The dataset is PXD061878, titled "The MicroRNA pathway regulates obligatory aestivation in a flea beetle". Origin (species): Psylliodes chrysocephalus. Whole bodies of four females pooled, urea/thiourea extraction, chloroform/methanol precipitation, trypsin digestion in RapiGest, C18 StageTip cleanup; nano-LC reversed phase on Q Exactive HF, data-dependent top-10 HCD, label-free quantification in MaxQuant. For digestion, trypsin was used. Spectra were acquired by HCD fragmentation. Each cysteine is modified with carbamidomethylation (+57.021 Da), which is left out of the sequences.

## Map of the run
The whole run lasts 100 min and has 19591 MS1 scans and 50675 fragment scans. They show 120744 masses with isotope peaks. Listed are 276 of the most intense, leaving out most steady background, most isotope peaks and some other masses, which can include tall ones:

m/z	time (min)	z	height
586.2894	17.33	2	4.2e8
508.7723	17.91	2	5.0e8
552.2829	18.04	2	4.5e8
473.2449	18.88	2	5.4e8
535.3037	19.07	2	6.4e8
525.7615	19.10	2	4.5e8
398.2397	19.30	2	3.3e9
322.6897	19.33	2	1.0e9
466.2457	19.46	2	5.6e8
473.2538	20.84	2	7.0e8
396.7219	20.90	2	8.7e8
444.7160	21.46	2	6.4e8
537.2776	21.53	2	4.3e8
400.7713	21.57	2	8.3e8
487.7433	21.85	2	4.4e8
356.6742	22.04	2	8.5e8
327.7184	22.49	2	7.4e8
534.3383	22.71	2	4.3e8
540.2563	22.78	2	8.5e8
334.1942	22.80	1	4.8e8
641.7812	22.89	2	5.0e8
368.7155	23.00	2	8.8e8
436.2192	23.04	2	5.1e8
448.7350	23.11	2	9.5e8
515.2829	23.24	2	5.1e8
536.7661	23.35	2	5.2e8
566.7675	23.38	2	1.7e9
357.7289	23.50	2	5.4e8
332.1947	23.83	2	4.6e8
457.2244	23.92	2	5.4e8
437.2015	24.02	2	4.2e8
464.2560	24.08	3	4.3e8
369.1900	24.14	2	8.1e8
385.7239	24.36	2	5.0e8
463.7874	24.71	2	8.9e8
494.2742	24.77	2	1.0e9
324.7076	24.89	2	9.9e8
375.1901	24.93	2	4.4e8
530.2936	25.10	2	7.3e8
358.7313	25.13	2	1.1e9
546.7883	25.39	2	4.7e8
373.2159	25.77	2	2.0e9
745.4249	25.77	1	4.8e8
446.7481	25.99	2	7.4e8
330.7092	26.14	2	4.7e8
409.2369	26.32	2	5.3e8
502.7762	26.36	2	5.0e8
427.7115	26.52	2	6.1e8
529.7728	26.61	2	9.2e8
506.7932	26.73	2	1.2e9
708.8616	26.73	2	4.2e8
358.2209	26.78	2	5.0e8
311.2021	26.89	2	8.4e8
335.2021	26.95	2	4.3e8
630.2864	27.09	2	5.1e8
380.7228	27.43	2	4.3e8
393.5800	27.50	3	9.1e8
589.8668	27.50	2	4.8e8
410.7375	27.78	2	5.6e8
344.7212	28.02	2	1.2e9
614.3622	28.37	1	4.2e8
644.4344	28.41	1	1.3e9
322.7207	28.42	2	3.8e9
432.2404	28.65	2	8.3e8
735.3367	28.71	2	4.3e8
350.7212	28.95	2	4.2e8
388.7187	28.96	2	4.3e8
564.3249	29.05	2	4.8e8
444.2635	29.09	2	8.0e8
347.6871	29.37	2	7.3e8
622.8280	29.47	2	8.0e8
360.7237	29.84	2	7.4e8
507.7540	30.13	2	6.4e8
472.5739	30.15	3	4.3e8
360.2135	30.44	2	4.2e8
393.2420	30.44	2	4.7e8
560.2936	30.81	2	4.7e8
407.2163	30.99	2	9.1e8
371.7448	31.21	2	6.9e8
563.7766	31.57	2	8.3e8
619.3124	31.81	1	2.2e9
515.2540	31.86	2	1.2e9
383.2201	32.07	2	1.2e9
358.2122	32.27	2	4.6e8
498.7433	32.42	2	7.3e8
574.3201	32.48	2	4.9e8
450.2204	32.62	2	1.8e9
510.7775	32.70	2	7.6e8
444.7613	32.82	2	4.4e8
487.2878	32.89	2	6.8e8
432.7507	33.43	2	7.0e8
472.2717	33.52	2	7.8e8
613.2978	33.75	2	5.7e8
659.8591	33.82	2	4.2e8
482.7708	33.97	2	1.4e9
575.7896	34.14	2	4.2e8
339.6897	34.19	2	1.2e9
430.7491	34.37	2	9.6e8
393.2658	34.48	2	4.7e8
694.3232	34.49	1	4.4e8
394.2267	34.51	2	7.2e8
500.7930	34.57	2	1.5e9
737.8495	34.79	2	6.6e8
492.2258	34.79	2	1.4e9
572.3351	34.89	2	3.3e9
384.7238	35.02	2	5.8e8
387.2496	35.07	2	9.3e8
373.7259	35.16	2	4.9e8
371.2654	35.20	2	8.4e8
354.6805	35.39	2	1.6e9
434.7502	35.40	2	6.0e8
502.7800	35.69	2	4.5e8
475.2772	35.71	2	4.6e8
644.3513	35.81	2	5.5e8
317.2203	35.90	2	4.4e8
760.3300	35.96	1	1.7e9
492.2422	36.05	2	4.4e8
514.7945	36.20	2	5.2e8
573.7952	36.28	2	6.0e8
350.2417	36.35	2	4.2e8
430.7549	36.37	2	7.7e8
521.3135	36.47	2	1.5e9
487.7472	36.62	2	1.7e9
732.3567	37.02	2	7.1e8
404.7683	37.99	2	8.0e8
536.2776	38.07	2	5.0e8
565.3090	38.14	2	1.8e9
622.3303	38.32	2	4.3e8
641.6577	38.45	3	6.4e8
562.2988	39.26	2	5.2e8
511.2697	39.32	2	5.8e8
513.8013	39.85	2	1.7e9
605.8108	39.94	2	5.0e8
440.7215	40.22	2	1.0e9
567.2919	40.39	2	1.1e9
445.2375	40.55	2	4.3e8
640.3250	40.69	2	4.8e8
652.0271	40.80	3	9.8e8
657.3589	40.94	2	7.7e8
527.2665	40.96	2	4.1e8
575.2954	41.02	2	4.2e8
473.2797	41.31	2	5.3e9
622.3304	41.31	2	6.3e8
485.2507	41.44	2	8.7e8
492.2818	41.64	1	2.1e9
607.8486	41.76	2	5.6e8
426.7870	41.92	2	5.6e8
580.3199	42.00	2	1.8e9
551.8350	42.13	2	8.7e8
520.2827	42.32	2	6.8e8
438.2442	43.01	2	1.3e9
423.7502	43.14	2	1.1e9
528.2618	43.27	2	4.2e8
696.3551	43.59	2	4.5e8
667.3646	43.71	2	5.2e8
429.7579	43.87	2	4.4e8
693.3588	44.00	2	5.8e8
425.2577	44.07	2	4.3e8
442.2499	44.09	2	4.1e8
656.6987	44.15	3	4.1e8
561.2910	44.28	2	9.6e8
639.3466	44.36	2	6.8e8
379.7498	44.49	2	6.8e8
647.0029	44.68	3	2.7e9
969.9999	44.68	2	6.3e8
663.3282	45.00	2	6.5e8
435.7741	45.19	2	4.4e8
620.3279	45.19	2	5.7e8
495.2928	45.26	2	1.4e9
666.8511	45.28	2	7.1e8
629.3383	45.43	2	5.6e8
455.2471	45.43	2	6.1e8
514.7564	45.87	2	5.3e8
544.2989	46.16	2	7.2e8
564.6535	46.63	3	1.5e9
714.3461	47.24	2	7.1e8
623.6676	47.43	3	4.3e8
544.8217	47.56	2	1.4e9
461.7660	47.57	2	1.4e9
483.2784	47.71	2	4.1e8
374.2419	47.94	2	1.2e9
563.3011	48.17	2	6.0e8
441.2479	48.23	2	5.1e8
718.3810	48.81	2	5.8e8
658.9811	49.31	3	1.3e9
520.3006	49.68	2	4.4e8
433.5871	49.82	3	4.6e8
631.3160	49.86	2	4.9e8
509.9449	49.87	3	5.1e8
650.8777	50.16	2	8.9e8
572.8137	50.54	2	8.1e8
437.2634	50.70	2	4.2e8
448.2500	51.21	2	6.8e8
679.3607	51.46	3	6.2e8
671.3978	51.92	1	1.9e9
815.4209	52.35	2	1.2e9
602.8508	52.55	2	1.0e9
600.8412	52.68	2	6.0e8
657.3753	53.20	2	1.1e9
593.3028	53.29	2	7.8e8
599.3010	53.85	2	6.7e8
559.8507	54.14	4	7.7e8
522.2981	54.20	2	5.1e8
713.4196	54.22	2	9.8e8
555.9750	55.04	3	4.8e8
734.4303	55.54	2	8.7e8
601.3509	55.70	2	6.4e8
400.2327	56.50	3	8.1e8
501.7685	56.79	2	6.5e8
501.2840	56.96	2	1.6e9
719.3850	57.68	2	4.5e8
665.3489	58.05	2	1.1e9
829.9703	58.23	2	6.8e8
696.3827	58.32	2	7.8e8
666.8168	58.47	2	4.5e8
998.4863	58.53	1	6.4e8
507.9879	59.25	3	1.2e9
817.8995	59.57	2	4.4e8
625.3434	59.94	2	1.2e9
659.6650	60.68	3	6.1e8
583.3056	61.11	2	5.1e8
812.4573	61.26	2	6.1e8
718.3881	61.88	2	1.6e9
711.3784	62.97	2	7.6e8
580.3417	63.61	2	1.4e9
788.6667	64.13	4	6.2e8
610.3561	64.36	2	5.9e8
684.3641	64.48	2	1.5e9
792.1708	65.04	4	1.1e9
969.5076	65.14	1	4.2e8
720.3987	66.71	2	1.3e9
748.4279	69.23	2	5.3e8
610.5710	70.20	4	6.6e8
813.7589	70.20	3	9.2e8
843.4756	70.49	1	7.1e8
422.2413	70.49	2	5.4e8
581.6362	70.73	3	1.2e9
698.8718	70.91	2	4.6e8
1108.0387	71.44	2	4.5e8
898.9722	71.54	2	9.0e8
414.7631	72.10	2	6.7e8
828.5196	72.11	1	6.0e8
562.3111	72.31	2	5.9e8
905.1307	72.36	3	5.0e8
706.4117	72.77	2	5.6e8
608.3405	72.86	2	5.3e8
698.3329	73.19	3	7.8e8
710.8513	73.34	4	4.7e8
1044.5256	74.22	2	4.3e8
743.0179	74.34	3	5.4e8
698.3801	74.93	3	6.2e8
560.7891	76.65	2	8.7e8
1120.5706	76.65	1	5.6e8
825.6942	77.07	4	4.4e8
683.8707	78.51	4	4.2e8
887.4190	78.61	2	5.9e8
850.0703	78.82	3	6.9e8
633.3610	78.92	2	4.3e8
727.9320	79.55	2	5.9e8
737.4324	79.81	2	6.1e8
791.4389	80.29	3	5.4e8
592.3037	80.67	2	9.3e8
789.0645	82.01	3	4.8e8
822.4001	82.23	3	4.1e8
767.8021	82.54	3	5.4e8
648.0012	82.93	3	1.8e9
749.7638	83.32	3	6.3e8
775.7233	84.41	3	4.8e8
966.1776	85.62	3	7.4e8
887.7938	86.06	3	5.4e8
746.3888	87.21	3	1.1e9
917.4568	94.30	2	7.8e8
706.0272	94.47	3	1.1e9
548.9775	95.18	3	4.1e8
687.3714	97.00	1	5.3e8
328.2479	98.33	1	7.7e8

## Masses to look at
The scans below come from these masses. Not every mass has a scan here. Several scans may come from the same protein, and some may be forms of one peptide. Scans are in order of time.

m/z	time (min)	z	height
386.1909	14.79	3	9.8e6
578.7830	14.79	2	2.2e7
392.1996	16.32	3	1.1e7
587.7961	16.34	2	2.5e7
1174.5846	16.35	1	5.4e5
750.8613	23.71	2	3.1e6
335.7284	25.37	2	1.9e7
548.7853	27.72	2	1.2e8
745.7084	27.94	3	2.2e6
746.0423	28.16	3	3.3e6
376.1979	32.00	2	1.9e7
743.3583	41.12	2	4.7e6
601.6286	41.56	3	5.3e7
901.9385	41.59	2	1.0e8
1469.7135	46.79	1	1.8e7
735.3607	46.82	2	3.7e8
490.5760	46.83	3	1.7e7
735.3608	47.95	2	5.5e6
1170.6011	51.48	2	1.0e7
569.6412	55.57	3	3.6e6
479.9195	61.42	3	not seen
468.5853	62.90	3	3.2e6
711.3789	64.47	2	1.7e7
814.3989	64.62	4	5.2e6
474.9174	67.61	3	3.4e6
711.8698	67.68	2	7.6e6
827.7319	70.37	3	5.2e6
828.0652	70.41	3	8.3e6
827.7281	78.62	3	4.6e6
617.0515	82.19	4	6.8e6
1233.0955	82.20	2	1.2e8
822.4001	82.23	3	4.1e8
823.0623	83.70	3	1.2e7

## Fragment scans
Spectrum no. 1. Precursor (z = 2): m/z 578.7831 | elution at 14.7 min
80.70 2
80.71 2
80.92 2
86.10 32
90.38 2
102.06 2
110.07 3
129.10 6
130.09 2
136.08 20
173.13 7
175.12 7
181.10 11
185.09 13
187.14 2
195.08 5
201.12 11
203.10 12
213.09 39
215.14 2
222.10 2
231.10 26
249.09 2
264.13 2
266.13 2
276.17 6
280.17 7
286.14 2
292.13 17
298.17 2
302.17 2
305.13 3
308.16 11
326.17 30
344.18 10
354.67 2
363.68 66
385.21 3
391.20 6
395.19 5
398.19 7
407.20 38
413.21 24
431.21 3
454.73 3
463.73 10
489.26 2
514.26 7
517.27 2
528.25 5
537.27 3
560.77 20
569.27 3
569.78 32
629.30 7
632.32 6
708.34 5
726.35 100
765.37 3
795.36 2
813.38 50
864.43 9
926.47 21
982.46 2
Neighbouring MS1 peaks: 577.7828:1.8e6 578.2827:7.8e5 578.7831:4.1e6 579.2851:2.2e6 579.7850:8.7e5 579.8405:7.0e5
Assignment: ETLSPTDHTR (confidence 0.99)
From: Uncharacterized protein (PSYICH_LOCUS665, A0A9P0CKB1)
Marked peaks:
86.10  L/I immonium
102.06  a1
110.07  H immonium
173.13  int. LS-CO
175.12  y1
185.09  int. SP
187.14  int. TL-CO
201.12  int. LS
203.10  a2
213.09  b2-H2O
215.14  int. TL
231.10  b2
276.17  y2
280.17  int. LSP-H2O
286.14  int. SPT
298.17  int. LSP
302.17  int. TLS
326.17  b3-H2O
344.18  b3
354.67  y6-H2O++
363.68  y6++
398.19  y7-H2O++
407.20  y7++
431.21  b4
454.73  y8-H2O++
463.73  y8++
514.26  y9++
528.25  y4
569.78  p-H2O++
629.30  y5
708.34  y6-H2O
726.35  y6
813.38  y7
926.47  y8
982.46  b9

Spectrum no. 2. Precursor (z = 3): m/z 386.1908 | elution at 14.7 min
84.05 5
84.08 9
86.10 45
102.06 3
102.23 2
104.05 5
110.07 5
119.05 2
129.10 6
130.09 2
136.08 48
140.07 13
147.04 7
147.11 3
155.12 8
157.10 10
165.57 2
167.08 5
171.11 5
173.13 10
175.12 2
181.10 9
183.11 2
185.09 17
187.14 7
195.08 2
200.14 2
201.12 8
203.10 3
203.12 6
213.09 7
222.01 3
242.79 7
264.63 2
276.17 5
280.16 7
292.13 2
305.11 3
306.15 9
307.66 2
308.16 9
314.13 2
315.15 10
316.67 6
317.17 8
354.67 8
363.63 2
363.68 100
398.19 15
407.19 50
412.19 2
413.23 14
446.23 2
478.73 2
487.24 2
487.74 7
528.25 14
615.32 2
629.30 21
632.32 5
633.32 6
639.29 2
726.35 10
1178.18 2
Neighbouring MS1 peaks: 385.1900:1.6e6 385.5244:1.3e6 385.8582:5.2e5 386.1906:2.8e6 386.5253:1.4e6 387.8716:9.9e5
Same neutral mass as scan 1, at another charge and at about the same time. The peaks in common include that scan's y1, y2, y4, y5, y6, y6++ and y7++.
Assignment: ETLSPTDHTR (confidence 0.99)
From: Uncharacterized protein (PSYICH_LOCUS665, A0A9P0CKB1)
Marked peaks:
84.05  E-H2O immonium
86.10  L/I immonium
102.06  a1
110.07  H immonium
157.10  int. SP-CO
167.08  int. SP-H2O
173.13  int. LS-CO
175.12  y1
183.11  int. LS-H2O
185.09  int. SP
201.12  int. LS
203.10  a2
213.09  b2-H2O
264.63  y4++
276.17  y2
306.15  y5-H2O++
314.13  int. PTD
315.15  y5++
354.67  y6-H2O++
363.68  y6++
398.19  y7-H2O++
407.19  y7++
413.23  y3
528.25  y4
629.30  y5
726.35  y6

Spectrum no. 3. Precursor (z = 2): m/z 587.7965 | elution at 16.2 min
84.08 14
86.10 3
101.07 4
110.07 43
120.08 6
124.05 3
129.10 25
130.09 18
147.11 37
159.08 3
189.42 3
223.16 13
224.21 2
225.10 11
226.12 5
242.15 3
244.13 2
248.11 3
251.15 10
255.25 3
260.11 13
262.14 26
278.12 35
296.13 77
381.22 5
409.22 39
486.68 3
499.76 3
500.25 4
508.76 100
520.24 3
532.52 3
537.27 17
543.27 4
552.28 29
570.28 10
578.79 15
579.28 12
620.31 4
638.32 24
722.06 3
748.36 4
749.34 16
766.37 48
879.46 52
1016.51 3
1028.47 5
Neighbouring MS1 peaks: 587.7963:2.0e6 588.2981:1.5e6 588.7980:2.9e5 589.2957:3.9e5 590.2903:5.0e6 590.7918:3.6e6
Assignment: ASHIQTQFDK (confidence 0.99)
From: Uncharacterized protein (PSYICH_LOCUS665, A0A9P0CKB1)
Marked peaks:
84.08  K-NH3 immonium
86.10  L/I immonium
101.07  Q immonium
110.07  H immonium
120.08  F immonium
129.10  y1-H2O
130.09  y1-NH3
147.11  y1
159.08  b2
223.16  int. HI-CO
225.10  int. SH
242.15  int. IQ
244.13  y2-H2O
251.15  int. HI
262.14  y2
278.12  b3-H2O
296.13  b3
381.22  a4
409.22  b4
499.76  y8-H2O++
500.25  y8-NH3++
508.76  y8++
520.24  b5-NH3
537.27  b5
543.27  y9-H2O++
552.28  y9++
578.79  p-H2O++
579.28  p-NH3++
620.31  b6-H2O
638.32  b6
748.36  y6-H2O
749.34  b7-NH3
766.37  b7
879.46  y7
1016.51  y8
1028.47  b9

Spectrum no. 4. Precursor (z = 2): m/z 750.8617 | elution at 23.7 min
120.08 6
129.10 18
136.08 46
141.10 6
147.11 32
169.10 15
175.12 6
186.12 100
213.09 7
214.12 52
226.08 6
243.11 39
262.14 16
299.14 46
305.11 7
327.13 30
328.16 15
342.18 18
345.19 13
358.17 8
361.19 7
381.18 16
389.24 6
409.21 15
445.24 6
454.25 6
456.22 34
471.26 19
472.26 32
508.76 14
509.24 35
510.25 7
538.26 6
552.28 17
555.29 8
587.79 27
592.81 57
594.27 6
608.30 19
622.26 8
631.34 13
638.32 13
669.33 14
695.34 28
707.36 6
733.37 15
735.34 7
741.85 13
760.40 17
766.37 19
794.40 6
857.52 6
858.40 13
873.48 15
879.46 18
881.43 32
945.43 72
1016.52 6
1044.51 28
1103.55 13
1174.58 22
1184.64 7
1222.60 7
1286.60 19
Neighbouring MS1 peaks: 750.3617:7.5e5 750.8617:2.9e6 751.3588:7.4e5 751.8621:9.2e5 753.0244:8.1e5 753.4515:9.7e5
Against scan 3, this peptide measures about 326.13 Da heavier. Recurring here: scan 3's y1, y2, y7, y8, y8++ and y9++. Moved by the same mass: that scan's b3 to 622.26 (b5 here), b4 to 735.34 (b6 here).
Assignment: YYASHIQTQFDK (confidence 0.99)
From: Uncharacterized protein (PSYICH_LOCUS665, A0A9P0CKB1)
Marked peaks:
120.08  F immonium
129.10  y1-H2O
136.08  Y immonium
147.11  y1
262.14  y2
299.14  a2
327.13  b2
358.17  int. QTQ
409.21  y3
471.26  int. IQTQ
508.76  y8++
552.28  y9++
587.79  y10++
594.27  a5
622.26  b5
638.32  y5
669.33  y11++
735.34  b6
741.85  p-H2O++
766.37  y6
879.46  y7
1016.52  y8
1103.55  y9
1174.58  y10

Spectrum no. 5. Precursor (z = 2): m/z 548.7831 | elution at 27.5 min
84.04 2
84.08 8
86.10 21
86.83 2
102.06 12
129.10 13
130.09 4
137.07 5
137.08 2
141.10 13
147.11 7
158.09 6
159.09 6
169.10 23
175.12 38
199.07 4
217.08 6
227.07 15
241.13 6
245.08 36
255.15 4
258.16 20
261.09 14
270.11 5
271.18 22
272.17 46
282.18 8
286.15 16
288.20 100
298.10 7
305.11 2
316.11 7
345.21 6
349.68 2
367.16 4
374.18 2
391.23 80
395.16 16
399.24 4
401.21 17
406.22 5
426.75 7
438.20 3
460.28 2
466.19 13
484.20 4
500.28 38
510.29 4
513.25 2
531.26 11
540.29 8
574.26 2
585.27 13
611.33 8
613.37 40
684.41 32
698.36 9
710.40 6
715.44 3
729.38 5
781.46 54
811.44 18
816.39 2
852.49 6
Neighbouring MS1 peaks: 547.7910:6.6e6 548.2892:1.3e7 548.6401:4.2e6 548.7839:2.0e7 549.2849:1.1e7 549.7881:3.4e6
Assignment: EDAPALVEPR (confidence 0.99)
From: Uncharacterized protein (PSYICH_LOCUS665, A0A9P0CKB1)
Marked peaks:
84.04  E-H2O immonium
86.10  L/I immonium
102.06  a1
141.10  int. AP-CO
158.09  y1-NH3
169.10  int. AP
175.12  y1
217.08  a2
227.07  b2-H2O
245.08  b2
255.15  y2-NH3
272.17  y2
282.18  int. PAL
298.10  b3-H2O
316.11  b3
391.23  y7++
395.16  b4-H2O
401.21  y3
426.75  y8++
466.19  b5-H2O
484.20  b5
500.28  y4
510.29  int. PALVE
613.37  y5
684.41  y6
781.46  y7
852.49  y8

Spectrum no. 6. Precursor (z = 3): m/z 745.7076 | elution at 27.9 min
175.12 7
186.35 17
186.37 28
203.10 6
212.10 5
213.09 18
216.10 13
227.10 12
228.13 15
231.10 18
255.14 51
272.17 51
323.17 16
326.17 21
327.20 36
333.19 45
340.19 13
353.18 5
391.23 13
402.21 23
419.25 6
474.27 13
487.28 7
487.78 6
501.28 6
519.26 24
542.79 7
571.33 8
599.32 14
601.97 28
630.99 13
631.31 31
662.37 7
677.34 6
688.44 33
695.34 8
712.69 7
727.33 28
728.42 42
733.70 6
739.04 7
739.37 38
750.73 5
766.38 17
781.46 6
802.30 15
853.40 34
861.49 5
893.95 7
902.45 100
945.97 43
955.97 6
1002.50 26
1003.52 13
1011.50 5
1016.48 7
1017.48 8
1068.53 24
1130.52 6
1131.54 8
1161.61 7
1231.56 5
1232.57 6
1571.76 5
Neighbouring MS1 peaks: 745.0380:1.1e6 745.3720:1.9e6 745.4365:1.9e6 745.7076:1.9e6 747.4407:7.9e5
Assignment: ETLSPTDHTREDAPALVEPR at M+1 (confidence 0.90)
From: Uncharacterized protein (PSYICH_LOCUS665, A0A9P0CKB1)
Marked peaks:
175.12  y1
203.10  a2
213.09  b2-H2O
231.10  b2
255.14  y2-NH3
272.17  y2
326.17  b3-H2O
391.23  y7++
727.33  b13++
739.37  p-H2O+++
781.46  y7
893.95  y16-NH3++
902.45  y16++
945.97  y17++
1002.50  y18++

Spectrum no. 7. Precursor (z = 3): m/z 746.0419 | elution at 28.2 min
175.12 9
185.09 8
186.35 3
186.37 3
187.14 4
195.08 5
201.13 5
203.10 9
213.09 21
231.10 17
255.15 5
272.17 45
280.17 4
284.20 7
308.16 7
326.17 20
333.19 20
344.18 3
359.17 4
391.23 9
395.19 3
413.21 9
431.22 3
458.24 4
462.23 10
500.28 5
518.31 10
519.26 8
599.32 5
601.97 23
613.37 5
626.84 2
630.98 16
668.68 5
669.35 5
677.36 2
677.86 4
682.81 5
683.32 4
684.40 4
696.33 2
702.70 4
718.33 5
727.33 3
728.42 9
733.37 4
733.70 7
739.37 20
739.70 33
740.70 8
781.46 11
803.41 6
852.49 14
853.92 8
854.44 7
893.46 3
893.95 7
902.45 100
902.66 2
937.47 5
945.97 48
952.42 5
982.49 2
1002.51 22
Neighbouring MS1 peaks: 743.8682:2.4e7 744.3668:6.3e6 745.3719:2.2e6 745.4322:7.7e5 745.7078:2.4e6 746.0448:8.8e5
Assignment: ETLSPTDHTREDAPALVEPR at M+2 (confidence 0.99)
From: Uncharacterized protein (PSYICH_LOCUS665, A0A9P0CKB1)
Marked peaks:
175.12  y1
185.09  int. SP
201.13  int. LS
203.10  a2
213.09  b2-H2O
231.10  b2
255.15  y2-NH3
272.17  y2
284.20  int. ALV
326.17  b3-H2O
344.18  b3
391.23  y7++
413.21  b4-H2O
431.22  b4
500.28  y4
613.37  y5
626.84  y11++
630.98  y17+++
677.36  y12++
677.86  y12++ isotope
682.81  b12-H2O++
684.40  y6
718.33  b13-H2O++
727.33  b13++
739.37  p-H2O+++
739.70  p-NH3+++
781.46  y7
803.41  y14++
852.49  y8
853.92  y15++
893.46  y16-H2O++
893.95  y16-NH3++
902.45  y16++
937.47  y17-NH3++
945.97  y17++
1002.51  y18++

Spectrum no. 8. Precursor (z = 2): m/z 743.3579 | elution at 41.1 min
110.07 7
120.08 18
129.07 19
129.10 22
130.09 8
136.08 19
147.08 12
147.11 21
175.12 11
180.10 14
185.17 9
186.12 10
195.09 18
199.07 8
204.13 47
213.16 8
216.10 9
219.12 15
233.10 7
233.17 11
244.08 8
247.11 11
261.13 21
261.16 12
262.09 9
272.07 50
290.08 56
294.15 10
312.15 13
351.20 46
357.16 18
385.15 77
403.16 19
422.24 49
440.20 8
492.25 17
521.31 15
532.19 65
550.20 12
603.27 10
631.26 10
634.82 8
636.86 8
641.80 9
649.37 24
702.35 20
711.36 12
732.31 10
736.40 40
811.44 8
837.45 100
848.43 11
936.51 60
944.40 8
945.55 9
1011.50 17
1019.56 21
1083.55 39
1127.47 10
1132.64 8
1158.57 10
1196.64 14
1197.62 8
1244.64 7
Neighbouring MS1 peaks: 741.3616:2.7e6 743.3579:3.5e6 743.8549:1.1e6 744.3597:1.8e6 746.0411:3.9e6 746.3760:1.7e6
Assignment: ECIM(+15.99)VTSGAVAFGK (confidence 0.99)
From: Uncharacterized protein (PSYICH_LOCUS665, A0A9P0CKB1)
Marked peaks:
120.08  F immonium
129.07  int. GA
129.10  y1-H2O
130.09  y1-NH3
147.11  y1
186.12  y2-H2O
204.13  y2
216.10  int. SGA
219.12  int. M(+15.99)V-CO
247.11  int. M(+15.99)V
261.13  int. IM(+15.99)
262.09  a2
272.07  b2-H2O
290.08  b2
351.20  y3
385.15  b3-H2O
403.16  b3
422.24  y4
521.31  y5
532.19  b4-H2O
550.20  b4
631.26  b5-H2O
649.37  y7
711.36  p-CH4SO++
732.31  b6-H2O
736.40  y8
837.45  y9
936.51  y10
1083.55  y11
1132.64  y12-CH4SO
1196.64  y12

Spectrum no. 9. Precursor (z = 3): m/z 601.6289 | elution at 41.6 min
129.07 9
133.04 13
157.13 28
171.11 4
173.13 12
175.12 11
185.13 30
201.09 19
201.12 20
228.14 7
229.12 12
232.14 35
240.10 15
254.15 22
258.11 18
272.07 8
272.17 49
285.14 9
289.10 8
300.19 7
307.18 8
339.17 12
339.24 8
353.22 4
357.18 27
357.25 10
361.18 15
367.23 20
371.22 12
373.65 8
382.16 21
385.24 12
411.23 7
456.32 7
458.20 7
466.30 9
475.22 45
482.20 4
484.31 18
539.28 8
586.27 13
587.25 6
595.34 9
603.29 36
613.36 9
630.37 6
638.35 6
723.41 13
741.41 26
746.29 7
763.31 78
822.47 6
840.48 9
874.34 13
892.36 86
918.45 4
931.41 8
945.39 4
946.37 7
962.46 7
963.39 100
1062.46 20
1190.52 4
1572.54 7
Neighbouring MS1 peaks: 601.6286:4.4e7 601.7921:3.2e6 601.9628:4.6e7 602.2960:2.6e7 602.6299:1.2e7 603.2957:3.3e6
Assignment: LASIVEQVAECQNEGR (confidence 0.99)
From: Uncharacterized protein (PSYICH_LOCUS665, A0A9P0CKB1)
Marked peaks:
133.04  C(cam) immonium
157.13  a2
171.11  int. VA
173.13  int. SI-CO
175.12  y1
185.13  b2
201.09  int. AE
201.12  int. SI
228.14  int. QV
229.12  int. VE
232.14  y2
240.10  int. EQ-H2O
254.15  b3-H2O
258.11  int. EQ
289.10  int. CQ
300.19  int. SIV
339.17  int. VEQ-H2O
357.18  int. VEQ
357.25  a4
361.18  y3
367.23  b4-H2O
373.65  y6-NH3++
382.16  y6++
385.24  b4
456.32  a5
458.20  y4-NH3
466.30  b5-H2O
475.22  y4
482.20  y8++
484.31  b5
587.25  y10-NH3++
595.34  b6-H2O
603.29  y5
613.36  b6
723.41  b7-H2O
741.41  b7
746.29  y6-NH3
763.31  y6
822.47  b8-H2O
840.48  b8
874.34  y7-H2O
892.36  y7
945.39  y8-H2O
946.37  y8-NH3
963.39  y8
1062.46  y9
1190.52  y10

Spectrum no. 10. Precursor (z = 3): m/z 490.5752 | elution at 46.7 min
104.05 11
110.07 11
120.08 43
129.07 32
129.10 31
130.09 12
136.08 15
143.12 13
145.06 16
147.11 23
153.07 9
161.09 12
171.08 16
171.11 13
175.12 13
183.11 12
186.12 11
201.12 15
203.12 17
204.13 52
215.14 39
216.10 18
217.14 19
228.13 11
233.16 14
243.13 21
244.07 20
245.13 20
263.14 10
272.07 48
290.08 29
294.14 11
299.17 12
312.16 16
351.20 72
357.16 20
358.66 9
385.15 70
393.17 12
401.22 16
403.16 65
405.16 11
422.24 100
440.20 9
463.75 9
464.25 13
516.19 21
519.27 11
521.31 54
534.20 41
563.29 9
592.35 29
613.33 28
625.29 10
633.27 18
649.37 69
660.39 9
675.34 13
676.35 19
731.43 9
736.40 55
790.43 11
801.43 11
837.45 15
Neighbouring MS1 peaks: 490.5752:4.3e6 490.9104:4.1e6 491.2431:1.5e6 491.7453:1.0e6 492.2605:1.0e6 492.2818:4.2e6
Against scan 8, the neutral mass is about 16.00 Da lighter. Shared peaks include scan 8's y1, y2, y3, y4, y5, y7, y8 and y9. Moved by the same mass: scan 8's b4 to 534.20.
Assignment: ECIMVTSGAVAFGK (confidence 0.99)
From: Uncharacterized protein (PSYICH_LOCUS665, A0A9P0CKB1)
Marked peaks:
104.05  M immonium
120.08  F immonium
129.07  int. GA
129.10  y1-H2O
130.09  y1-NH3
143.12  int. AV-CO
145.06  int. SG
147.11  y1
171.11  int. AV
183.11  int. VT-H2O
186.12  y2-H2O
201.12  int. VT
204.13  y2
216.10  int. SGA
217.14  int. IM-CO
228.13  int. GAV
245.13  int. IM
272.07  b2-H2O
290.08  b2
299.17  int. GAVA
351.20  y3
385.15  b3-H2O
403.16  b3
405.16  int. CIM
422.24  y4
516.19  b4-H2O
521.31  y5
534.20  b4
592.35  y6
633.27  b5
649.37  y7
736.40  y8
837.45  y9

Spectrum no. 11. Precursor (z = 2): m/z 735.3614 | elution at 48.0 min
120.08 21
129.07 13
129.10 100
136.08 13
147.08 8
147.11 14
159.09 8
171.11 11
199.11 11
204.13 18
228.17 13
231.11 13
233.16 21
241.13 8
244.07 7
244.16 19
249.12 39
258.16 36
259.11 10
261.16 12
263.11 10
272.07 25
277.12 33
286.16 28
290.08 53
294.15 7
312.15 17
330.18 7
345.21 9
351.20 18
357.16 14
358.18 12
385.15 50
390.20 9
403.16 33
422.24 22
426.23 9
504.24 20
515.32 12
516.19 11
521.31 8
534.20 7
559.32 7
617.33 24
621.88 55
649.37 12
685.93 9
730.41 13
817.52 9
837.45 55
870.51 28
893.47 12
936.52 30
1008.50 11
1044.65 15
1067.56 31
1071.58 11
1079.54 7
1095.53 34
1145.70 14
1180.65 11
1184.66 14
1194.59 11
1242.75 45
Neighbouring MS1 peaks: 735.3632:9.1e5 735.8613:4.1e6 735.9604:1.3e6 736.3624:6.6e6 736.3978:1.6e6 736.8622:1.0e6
Same neutral mass as scan 10, in a different charge state. The peaks in common include that scan's b4, y1, y2, y3, y4, y5, y7 and y9.
Assignment: ECIMVTSGAVAFGK (confidence 0.99)
From: Uncharacterized protein (PSYICH_LOCUS665, A0A9P0CKB1)
Marked peaks:
120.08  F immonium
129.10  y1-H2O
147.11  y1
204.13  y2
272.07  b2-H2O
290.08  b2
351.20  y3
385.15  b3-H2O
403.16  b3
422.24  y4
516.19  b4-H2O
521.31  y5
534.20  b4
649.37  y7
837.45  y9
936.52  y10
1067.56  y11
1180.65  y12

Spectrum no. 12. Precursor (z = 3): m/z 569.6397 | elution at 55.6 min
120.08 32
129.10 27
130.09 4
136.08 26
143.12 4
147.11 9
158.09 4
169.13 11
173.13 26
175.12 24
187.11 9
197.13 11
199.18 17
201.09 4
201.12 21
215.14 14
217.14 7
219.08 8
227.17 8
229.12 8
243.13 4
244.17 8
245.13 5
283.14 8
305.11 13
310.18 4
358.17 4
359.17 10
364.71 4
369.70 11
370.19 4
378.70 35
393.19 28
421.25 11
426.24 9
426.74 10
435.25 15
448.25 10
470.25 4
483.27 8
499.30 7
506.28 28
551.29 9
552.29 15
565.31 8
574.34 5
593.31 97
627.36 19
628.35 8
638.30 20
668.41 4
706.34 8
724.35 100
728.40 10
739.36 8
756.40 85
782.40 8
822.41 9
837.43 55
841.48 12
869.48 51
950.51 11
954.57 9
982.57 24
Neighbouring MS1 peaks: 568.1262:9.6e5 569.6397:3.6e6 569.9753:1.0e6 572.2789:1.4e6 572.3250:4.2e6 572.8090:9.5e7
Assignment: QRLTQELLMSLSMR at M+1 (confidence 0.99)
From: Uncharacterized protein (PSYICH_LOCUS665, A0A9P0CKB1)
Marked peaks:
158.09  y1-NH3
173.13  int. SL-CO
175.12  y1
197.13  int. LT-H2O
199.18  int. LL-CO
201.12  int. SL
215.14  int. LT
219.08  int. MS
227.17  int. LL
243.13  int. EL
245.13  y4-NH3++
369.70  b6-H2O++
370.19  b6-NH3++
378.70  b6++
393.19  y3
426.24  b7-H2O++
426.74  b7-NH3++
435.25  b7++
499.30  b4
506.28  y4
593.31  y5
627.36  b5
706.34  y6-H2O
724.35  y6
728.40  a6
756.40  b6
837.43  y7
841.48  a7
869.48  b7
950.51  y8
982.57  b8

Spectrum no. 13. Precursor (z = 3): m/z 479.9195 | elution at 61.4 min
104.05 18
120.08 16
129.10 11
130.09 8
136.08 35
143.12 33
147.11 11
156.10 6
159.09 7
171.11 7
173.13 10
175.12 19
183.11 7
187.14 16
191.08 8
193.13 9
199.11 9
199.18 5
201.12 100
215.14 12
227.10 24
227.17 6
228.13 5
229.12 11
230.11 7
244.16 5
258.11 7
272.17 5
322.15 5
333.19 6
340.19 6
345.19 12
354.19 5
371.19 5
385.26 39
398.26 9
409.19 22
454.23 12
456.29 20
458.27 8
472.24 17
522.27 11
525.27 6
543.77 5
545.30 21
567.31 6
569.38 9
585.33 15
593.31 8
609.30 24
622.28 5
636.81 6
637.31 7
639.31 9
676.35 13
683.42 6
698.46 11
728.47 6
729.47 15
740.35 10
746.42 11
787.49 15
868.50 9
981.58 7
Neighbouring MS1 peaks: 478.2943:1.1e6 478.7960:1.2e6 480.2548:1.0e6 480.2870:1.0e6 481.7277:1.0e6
Assignment: LTQELLMSLSM(+15.99)R (confidence 0.99)
From: Uncharacterized protein (PSYICH_LOCUS665, A0A9P0CKB1)
Marked peaks:
104.05  M immonium
175.12  y1
187.14  a2
215.14  b2
322.15  y2
345.19  y3-CH4SO
371.19  int. QEL
409.19  y3
454.23  b4-H2O
458.27  y4-CH4SO
472.24  b4
522.27  y4
545.30  y5-CH4SO
567.31  b5-H2O
585.33  b5
609.30  y5
676.35  y6-CH4SO
740.35  y6

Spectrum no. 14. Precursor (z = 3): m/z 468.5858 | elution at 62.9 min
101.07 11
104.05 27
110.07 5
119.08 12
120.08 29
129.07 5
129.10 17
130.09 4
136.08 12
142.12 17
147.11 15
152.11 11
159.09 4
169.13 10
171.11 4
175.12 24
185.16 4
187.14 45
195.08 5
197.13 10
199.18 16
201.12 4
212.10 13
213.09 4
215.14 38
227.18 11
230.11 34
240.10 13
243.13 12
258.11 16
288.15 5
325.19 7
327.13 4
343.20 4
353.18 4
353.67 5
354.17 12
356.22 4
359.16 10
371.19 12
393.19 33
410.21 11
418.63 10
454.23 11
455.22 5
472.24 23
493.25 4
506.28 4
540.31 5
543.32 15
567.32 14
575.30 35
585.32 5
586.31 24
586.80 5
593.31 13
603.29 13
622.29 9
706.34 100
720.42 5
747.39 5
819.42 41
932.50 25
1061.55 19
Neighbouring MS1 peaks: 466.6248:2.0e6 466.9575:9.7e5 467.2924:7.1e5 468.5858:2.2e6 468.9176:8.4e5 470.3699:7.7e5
Relative to scan 13, the neutral mass is about 34.00 Da lighter. Recurring here: scan 13's b2, b4, b5 and y1. Shifted by that mass: that scan's y5 to 575.30, y6 to 706.34.
Assignment: LTQELLMS(-18.01)LSMR (confidence 0.85)
From: Uncharacterized protein (PSYICH_LOCUS665, A0A9P0CKB1)
Marked peaks:
101.07  Q immonium
104.05  M immonium
175.12  y1
187.14  a2
197.13  b2-H2O
199.18  int. LL-CO
201.12  int. LS
212.10  int. TQ-H2O
215.14  b2
227.18  int. LL
230.11  int. TQ
240.10  int. QE-H2O
243.13  int. EL
258.11  int. QE
288.15  y5++
325.19  b3-H2O
343.20  b3
353.18  int. QEL-H2O
353.67  y6++
356.22  int. ELL
359.16  int. TQE
371.19  int. QEL
393.19  y3
410.21  y7++
454.23  b4-H2O
455.22  b4-NH3
472.24  b4
506.28  y4
567.32  b5-H2O
575.30  y5
585.32  b5
586.31  y10-H2O++
586.80  y10-NH3++
706.34  y6
819.42  y7
932.50  y8
1061.55  y9

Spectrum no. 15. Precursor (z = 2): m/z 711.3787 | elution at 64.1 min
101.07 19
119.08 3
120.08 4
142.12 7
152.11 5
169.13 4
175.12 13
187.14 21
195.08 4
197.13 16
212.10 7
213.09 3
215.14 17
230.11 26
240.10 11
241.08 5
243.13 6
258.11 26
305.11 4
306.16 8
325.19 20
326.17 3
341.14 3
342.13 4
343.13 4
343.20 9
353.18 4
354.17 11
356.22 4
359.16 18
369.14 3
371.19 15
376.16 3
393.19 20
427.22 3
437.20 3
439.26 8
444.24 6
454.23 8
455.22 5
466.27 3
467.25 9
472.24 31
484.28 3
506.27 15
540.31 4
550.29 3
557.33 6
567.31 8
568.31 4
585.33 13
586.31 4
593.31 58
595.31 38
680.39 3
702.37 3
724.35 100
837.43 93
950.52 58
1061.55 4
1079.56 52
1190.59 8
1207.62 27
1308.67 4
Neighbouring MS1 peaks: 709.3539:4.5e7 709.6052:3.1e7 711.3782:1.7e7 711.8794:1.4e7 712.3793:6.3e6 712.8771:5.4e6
Against scan 13, the neutral mass is about 15.99 Da lighter. Shared peaks include that scan's b2, b4, b5 and y1. Shifted by that mass: scan 13's y2 to 306.16, y3 to 393.19, y4 to 506.27, y5 to 593.31, y6 to 724.35.
Assignment: LTQELLMSLSMR (confidence 0.99)
From: Uncharacterized protein (PSYICH_LOCUS665, A0A9P0CKB1)
Marked peaks:
101.07  Q immonium
175.12  y1
187.14  a2
197.13  b2-H2O
212.10  int. TQ-H2O
215.14  b2
230.11  int. TQ
240.10  int. QE-H2O
243.13  int. EL
258.11  int. QE
306.16  y2
325.19  b3-H2O
326.17  b3-NH3
341.14  int. TQE-H2O
343.20  b3
353.18  int. QEL-H2O
354.17  y6-NH3++
356.22  int. ELL
359.16  int. TQE
371.19  int. QEL
376.16  y3-NH3
393.19  y3
444.24  a4
454.23  b4-H2O
455.22  b4-NH3
467.25  y8-NH3++
472.24  b4
484.28  int. QELL
506.27  y4
557.33  a5
567.31  b5-H2O
585.33  b5
593.31  y5
595.31  y10-H2O++
680.39  b6-H2O
702.37  p-H2O++
724.35  y6
837.43  y7
950.52  y8
1061.55  y9-H2O
1079.56  y9
1190.59  y10-NH3
1207.62  y10
1308.67  y11

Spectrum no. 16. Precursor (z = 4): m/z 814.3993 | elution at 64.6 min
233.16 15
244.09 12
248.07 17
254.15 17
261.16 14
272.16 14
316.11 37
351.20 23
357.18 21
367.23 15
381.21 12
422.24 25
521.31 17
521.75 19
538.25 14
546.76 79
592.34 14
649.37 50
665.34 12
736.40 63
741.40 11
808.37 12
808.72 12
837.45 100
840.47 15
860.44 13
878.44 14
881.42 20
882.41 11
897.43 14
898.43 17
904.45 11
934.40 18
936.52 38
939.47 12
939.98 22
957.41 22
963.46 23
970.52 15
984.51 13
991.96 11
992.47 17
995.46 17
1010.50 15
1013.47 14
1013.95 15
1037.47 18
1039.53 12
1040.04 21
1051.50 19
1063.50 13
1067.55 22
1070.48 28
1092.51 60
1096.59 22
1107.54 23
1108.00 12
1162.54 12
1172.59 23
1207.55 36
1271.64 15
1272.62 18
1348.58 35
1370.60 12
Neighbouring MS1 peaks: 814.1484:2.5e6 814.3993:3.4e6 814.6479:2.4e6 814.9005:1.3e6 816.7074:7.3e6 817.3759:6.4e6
Assignment: LASIVEQVAECQNEGRECIMVTSGAVAFGK at M+1 (confidence 0.90)
From: Uncharacterized protein (PSYICH_LOCUS665, A0A9P0CKB1)
Marked peaks:
254.15  b3-H2O
261.16  y5++
272.16  b3
351.20  y3
357.18  int. VEQ
367.23  b4-H2O
422.24  y4
521.31  y5
592.34  y6
649.37  y7
736.40  y8
837.45  y9
897.43  y17-H2O++
936.52  y10
963.46  y18++
1037.47  b18++
1067.55  y11
1207.55  y22++

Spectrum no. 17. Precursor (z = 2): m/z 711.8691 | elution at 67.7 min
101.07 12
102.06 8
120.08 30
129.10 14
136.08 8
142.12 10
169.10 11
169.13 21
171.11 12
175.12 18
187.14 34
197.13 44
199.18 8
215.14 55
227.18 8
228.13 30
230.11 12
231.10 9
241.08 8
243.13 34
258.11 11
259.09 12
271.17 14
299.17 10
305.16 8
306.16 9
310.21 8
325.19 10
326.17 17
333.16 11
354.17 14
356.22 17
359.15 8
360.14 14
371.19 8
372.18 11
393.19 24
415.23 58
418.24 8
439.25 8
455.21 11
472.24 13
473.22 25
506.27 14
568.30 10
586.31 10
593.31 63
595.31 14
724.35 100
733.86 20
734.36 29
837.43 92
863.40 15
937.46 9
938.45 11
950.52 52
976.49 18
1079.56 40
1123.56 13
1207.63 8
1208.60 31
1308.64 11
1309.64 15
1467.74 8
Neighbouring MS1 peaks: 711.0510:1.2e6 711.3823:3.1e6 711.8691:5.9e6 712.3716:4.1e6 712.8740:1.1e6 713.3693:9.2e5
Against scan 15, the neutral mass is about 0.98 Da heavier. The peaks in common include scan 15's y2, y3, y4, y5, y6, y7, y8 and y9. Shifted by that mass: scan 15's b4 to 473.22, b5 to 586.31, y10 to 1208.60, y11 to 1309.64.
Assignment: LTQ(+0.98)ELLMSLSMR (confidence 0.99)
From: Uncharacterized protein (PSYICH_LOCUS665, A0A9P0CKB1)
Marked peaks:
102.06  E immonium
175.12  y1
187.14  a2
197.13  b2-H2O
199.18  int. LL-CO
215.14  b2
227.18  int. LL
241.08  int. Q(+0.98)E-H2O
243.13  int. EL
259.09  int. Q(+0.98)E
306.16  y2
326.17  b3-H2O
354.17  y6-NH3++
356.22  int. ELL
360.14  int. TQ(+0.98)E
372.18  int. Q(+0.98)EL
393.19  y3
455.21  b4-H2O
473.22  b4
506.27  y4
568.30  b5-H2O
586.31  b5
593.31  y5
724.35  y6
837.43  y7
950.52  y8
1079.56  y9
1208.60  y10
1309.64  y11

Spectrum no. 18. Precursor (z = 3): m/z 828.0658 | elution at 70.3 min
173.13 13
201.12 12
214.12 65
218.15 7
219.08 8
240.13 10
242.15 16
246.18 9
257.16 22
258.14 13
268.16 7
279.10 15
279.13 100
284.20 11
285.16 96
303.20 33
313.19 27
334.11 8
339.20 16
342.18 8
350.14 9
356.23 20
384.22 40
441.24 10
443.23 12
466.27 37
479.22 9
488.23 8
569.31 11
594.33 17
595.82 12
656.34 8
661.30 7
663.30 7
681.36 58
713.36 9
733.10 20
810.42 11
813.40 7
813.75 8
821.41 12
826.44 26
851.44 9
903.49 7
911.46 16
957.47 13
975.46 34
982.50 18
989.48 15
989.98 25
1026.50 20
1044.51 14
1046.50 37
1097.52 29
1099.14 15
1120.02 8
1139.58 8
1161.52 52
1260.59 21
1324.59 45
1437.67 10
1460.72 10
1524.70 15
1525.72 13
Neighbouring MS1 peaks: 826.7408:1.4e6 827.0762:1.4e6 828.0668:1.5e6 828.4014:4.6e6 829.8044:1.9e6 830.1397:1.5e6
Assignment: AAAAVGQSGLMSLYDAM(+15.99)FSQYGVK at M+1 (confidence 0.99)
From: Uncharacterized protein (PSYICH_LOCUS665, A0A9P0CKB1)
Marked peaks:
173.13  int. SL-CO
201.12  int. SL
214.12  b3
219.08  int. MS
240.13  int. SGL-H2O
242.15  int. AAV
246.18  y2
257.16  a4
258.14  int. SGL
279.10  int. YD
285.16  b4
303.20  y3
313.19  int. AAAV
334.11  int. DAM(+15.99)
350.14  int. YDA
356.23  a5
384.22  b5
441.24  b6
466.27  y4
488.23  y8++
594.33  y5
656.34  b8
681.36  y6
713.36  b9
810.42  y7-H2O
826.44  b10
911.46  y8-CH4SO
975.46  y8
982.50  y9-CH4SO
1026.50  b12-H2O
1044.51  b12
1046.50  y9
1097.52  y10-CH4SO
1139.58  b13-H2O
1161.52  y10
1260.59  y11-CH4SO
1324.59  y11
1437.67  y12
1524.70  y13

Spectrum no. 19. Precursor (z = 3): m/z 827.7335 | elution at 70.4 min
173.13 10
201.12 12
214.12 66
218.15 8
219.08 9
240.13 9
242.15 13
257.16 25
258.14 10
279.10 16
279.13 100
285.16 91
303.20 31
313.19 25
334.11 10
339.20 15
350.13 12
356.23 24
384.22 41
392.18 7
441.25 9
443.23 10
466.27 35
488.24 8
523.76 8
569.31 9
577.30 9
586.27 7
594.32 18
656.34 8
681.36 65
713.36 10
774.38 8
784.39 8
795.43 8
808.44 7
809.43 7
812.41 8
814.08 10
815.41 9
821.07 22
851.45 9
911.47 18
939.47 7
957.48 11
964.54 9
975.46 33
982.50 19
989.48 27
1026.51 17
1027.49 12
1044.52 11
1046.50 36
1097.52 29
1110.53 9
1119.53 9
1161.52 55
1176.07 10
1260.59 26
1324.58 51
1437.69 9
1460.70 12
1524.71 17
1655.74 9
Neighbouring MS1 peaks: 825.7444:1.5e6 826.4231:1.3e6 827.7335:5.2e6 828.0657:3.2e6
Assignment: AAAAVGQSGLMSLYDAM(+15.99)FSQYGVK (confidence 0.99)
From: Uncharacterized protein (PSYICH_LOCUS665, A0A9P0CKB1)
Marked peaks:
173.13  int. SL-CO
201.12  int. SL
214.12  b3
219.08  int. MS
240.13  int. SGL-H2O
242.15  int. AAV
257.16  a4
258.14  int. SGL
279.10  int. YD
285.16  b4
303.20  y3
313.19  int. AAAV
334.11  int. DAM(+15.99)
350.13  int. YDA
356.23  a5
384.22  b5
392.18  int. LYD
441.25  b6
466.27  y4
488.24  y8++
523.76  y9++
569.31  b7
577.30  y5-NH3
594.32  y5
656.34  b8
681.36  y6
713.36  b9
808.44  b10-H2O
911.47  y8-CH4SO
939.47  b11-H2O
957.48  b11
975.46  y8
982.50  y9-CH4SO
1026.51  b12-H2O
1027.49  b12-NH3
1044.52  b12
1046.50  y9
1097.52  y10-CH4SO
1161.52  y10
1260.59  y11-CH4SO
1324.58  y11
1437.69  y12
1524.71  y13
1655.74  y14

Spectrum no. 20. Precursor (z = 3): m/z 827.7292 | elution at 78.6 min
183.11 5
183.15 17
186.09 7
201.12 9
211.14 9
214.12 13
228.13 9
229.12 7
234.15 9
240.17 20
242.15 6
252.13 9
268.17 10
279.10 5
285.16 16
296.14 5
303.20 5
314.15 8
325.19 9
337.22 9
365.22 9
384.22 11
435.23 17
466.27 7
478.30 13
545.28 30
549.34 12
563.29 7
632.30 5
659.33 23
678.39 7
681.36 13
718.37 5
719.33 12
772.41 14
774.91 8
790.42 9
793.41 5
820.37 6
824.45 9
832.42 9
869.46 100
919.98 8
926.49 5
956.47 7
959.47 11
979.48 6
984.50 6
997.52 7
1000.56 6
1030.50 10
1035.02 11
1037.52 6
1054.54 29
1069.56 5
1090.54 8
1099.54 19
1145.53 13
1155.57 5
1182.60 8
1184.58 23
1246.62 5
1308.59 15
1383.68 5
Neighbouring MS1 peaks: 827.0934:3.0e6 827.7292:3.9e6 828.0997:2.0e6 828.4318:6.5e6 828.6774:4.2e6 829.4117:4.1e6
Same precursor as scan 19, but 8 min later. A modification may sit on another residue here, which would move the fragments between the two sites. Recurring here: scan 19's b3, b4, b5, y3, y4 and y6.
Assignment: AAAAVGQSGLM(+15.99)SLYDAMFSQYGVK (confidence 0.90)
From: Uncharacterized protein (PSYICH_LOCUS665, A0A9P0CKB1)
Marked peaks:
214.12  b3
285.16  b4
303.20  y3
384.22  b5
466.27  y4
681.36  y6
959.47  y8
1030.50  y9
1145.53  y10
1308.59  y11
Another precursor seems to contribute: GPPILAEDYLDIQGQPINPWSR (3+), giving b3 252.13, b4 365.22, b5 478.30, y4 545.28, b6 549.34, y5 659.33, b7 678.39, y6 772.41, b8 793.41, y7 869.46, b9 956.47, y8 997.52, y9 1054.54, b10 1069.56, y10 1182.60, b11 1184.58

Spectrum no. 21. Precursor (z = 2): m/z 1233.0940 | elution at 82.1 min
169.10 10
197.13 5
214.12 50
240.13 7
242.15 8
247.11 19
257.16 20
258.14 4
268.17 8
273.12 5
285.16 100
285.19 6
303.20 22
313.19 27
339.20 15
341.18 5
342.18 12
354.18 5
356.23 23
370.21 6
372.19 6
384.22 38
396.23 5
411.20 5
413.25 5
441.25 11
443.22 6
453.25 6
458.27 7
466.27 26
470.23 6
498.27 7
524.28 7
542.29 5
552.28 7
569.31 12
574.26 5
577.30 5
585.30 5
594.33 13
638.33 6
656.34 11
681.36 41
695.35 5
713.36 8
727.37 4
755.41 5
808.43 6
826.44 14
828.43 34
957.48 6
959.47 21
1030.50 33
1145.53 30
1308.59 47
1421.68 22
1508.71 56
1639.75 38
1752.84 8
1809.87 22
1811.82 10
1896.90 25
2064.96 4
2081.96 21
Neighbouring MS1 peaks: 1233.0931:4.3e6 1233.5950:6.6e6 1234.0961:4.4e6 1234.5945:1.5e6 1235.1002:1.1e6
Compared with scan 20, the neutral mass is about 15.99 Da lighter. Shared peaks include scan 20's b5, y3, y4, y6, y8, y9, y10 and y11.
Assignment: AAAAVGQSGLMSLYDAMFSQYGVK (confidence 0.99)
From: Uncharacterized protein (PSYICH_LOCUS665, A0A9P0CKB1)
Marked peaks:
214.12  b3
242.15  int. AAV
257.16  a4
273.12  int. GQS
285.16  b4
285.19  y3-H2O
303.20  y3
313.19  int. AAAV
356.23  a5
372.19  int. VGQS
384.22  b5
413.25  a6
441.25  b6
466.27  y4
552.28  b7-NH3
569.31  b7
577.30  y5-NH3
594.33  y5
638.33  b8-H2O
656.34  b8
681.36  y6
695.35  b9-H2O
713.36  b9
808.43  b10-H2O
826.44  b10
828.43  y7
957.48  b11
959.47  y8
1030.50  y9
1145.53  y10
1308.59  y11
1421.68  y12
1508.71  y13
1639.75  y14
1752.84  y15
1809.87  y16
1896.90  y17
2081.96  y19

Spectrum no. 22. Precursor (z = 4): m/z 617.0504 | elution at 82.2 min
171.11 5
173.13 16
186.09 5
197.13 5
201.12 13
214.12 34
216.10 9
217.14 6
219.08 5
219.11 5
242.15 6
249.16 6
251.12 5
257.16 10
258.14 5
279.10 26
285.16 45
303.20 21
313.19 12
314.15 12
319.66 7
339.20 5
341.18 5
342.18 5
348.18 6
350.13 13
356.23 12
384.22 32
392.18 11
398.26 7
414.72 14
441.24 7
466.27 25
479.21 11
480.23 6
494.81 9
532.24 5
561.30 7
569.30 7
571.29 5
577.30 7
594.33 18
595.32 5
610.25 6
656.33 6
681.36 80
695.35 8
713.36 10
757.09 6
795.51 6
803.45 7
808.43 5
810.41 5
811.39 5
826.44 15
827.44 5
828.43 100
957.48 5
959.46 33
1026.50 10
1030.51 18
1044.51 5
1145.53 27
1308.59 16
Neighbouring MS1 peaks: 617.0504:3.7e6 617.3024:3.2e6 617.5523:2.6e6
The same neutral mass as scan 21, in a different charge state and at about the same time. The peaks in common include that scan's y4, y5, y6, y7, y8, y9, y10 and y11.
Assignment: AAAAVGQSGLMSLYDAMFSQYGVK (confidence 0.99)
From: Uncharacterized protein (PSYICH_LOCUS665, A0A9P0CKB1)
Marked peaks:
171.11  int. AV
173.13  int. SL-CO
186.09  int. GQ
201.12  int. SL
214.12  b3
216.10  int. QS
219.08  int. MS
242.15  int. AAV
257.16  a4
258.14  int. SGL
279.10  int. YD
285.16  b4
303.20  y3
313.19  int. AAAV
341.18  y6++
350.13  int. YDA
356.23  a5
384.22  b5
392.18  int. LYD
414.72  y7++
441.24  b6
466.27  y4
479.21  int. SLYD
480.23  y8++
569.30  b7
577.30  y5-NH3
594.33  y5
656.33  b8
681.36  y6
695.35  b9-H2O
713.36  b9
808.43  b10-H2O
810.41  y7-H2O
811.39  y7-NH3
826.44  b10
828.43  y7
957.48  b11
959.46  y8
1026.50  b12-H2O
1030.51  y9
1044.51  b12
1145.53  y10
1308.59  y11

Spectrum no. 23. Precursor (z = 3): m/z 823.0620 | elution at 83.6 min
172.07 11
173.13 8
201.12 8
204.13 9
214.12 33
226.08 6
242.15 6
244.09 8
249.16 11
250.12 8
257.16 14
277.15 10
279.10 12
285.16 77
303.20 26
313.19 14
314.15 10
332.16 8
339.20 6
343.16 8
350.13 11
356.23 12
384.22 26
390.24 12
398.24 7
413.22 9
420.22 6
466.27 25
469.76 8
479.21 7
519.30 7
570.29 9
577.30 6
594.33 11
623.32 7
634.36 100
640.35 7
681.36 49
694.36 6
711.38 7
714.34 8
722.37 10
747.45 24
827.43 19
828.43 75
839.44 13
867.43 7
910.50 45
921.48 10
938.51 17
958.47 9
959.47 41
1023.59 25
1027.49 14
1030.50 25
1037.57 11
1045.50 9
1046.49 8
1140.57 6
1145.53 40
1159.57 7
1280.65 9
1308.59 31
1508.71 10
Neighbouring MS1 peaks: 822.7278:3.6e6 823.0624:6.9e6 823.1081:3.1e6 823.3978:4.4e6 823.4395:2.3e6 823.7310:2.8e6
Assignment: AAAAVGQ(+0.98)SGLMSLYDAMFSQYGVK at M+1 (confidence 0.90)
From: Uncharacterized protein (PSYICH_LOCUS665, A0A9P0CKB1)
Marked peaks:
173.13  int. SL-CO
201.12  int. SL
214.12  b3
242.15  int. AAV
249.16  int. LY-CO
257.16  a4
277.15  int. LY
279.10  int. YD
285.16  b4
303.20  y3
313.19  int. AAAV
350.13  int. YDA
384.22  b5
466.27  y4
479.21  int. SLYD
570.29  b7
577.30  y5-NH3
594.33  y5
681.36  y6
714.34  b9
827.43  b10
828.43  y7
958.47  b11
959.47  y8
1027.49  b12-H2O
1030.50  y9
1045.50  b12
1140.57  b13-H2O
1145.53  y10
1308.59  y11
1508.71  y13

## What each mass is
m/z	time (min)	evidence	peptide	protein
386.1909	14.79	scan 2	ETLSPTDHTR	Uncharacterized protein (A0A9P0CKB1)
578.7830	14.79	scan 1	ETLSPTDHTR	Uncharacterized protein (A0A9P0CKB1)
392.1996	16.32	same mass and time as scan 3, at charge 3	ASHIQTQFDK	Uncharacterized protein (A0A9P0CKB1)
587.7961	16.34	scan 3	ASHIQTQFDK	Uncharacterized protein (A0A9P0CKB1)
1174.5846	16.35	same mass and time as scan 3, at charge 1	ASHIQTQFDK	Uncharacterized protein (A0A9P0CKB1)
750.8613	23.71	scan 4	YYASHIQTQFDK	Uncharacterized protein (A0A9P0CKB1)
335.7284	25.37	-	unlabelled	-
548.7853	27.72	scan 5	EDAPALVEPR	Uncharacterized protein (A0A9P0CKB1)
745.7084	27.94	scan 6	ETLSPTDHTREDAPALVEPR at M+1	Uncharacterized protein (A0A9P0CKB1)
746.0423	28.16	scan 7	ETLSPTDHTREDAPALVEPR at M+2	Uncharacterized protein (A0A9P0CKB1)
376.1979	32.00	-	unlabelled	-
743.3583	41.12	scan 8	ECIM(+15.99)VTSGAVAFGK	Uncharacterized protein (A0A9P0CKB1)
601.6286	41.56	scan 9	LASIVEQVAECQNEGR	Uncharacterized protein (A0A9P0CKB1)
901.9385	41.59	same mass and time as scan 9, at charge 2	LASIVEQVAECQNEGR	Uncharacterized protein (A0A9P0CKB1)
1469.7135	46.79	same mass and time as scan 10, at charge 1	ECIMVTSGAVAFGK	Uncharacterized protein (A0A9P0CKB1)
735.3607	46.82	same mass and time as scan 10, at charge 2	ECIMVTSGAVAFGK	Uncharacterized protein (A0A9P0CKB1)
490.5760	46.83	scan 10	ECIMVTSGAVAFGK	Uncharacterized protein (A0A9P0CKB1)
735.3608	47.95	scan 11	ECIMVTSGAVAFGK	Uncharacterized protein (A0A9P0CKB1)
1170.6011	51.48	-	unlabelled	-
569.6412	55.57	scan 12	QRLTQELLMSLSMR at M+1	Uncharacterized protein (A0A9P0CKB1)
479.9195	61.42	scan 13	LTQELLMSLSM(+15.99)R	Uncharacterized protein (A0A9P0CKB1)
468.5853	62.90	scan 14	LTQELLMS(-18.01)LSMR	Uncharacterized protein (A0A9P0CKB1)
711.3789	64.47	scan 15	LTQELLMSLSMR	Uncharacterized protein (A0A9P0CKB1)
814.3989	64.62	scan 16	LASIVEQVAECQNEGRECIMVTSGAVAFGK at M+1	Uncharacterized protein (A0A9P0CKB1)
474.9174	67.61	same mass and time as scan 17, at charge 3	LTQ(+0.98)ELLMSLSMR	Uncharacterized protein (A0A9P0CKB1)
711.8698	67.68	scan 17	LTQ(+0.98)ELLMSLSMR	Uncharacterized protein (A0A9P0CKB1)
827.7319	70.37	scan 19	AAAAVGQSGLMSLYDAM(+15.99)FSQYGVK	Uncharacterized protein (A0A9P0CKB1)
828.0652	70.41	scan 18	AAAAVGQSGLMSLYDAM(+15.99)FSQYGVK at M+1	Uncharacterized protein (A0A9P0CKB1)
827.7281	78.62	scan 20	AAAAVGQSGLM(+15.99)SLYDAMFSQYGVK	Uncharacterized protein (A0A9P0CKB1)
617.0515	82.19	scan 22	AAAAVGQSGLMSLYDAMFSQYGVK	Uncharacterized protein (A0A9P0CKB1)
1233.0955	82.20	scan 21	AAAAVGQSGLMSLYDAMFSQYGVK	Uncharacterized protein (A0A9P0CKB1)
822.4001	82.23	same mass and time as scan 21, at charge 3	AAAAVGQSGLMSLYDAMFSQYGVK	Uncharacterized protein (A0A9P0CKB1)
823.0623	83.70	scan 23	AAAAVGQ(+0.98)SGLMSLYDAMFSQYGVK at M+1	Uncharacterized protein (A0A9P0CKB1)

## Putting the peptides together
- Scans 1, 2, 3, 4, 5, 6, 7, 8, 9, 10, 11, 12, 13, 14, 15, 16, 17, 18, 19, 20, 21, 22 and 23: 11 peptides of Uncharacterized protein (PSYICH_LOCUS665, A0A9P0CKB1). These scans cover residues 32-43 and 88-175 of its 661 residues.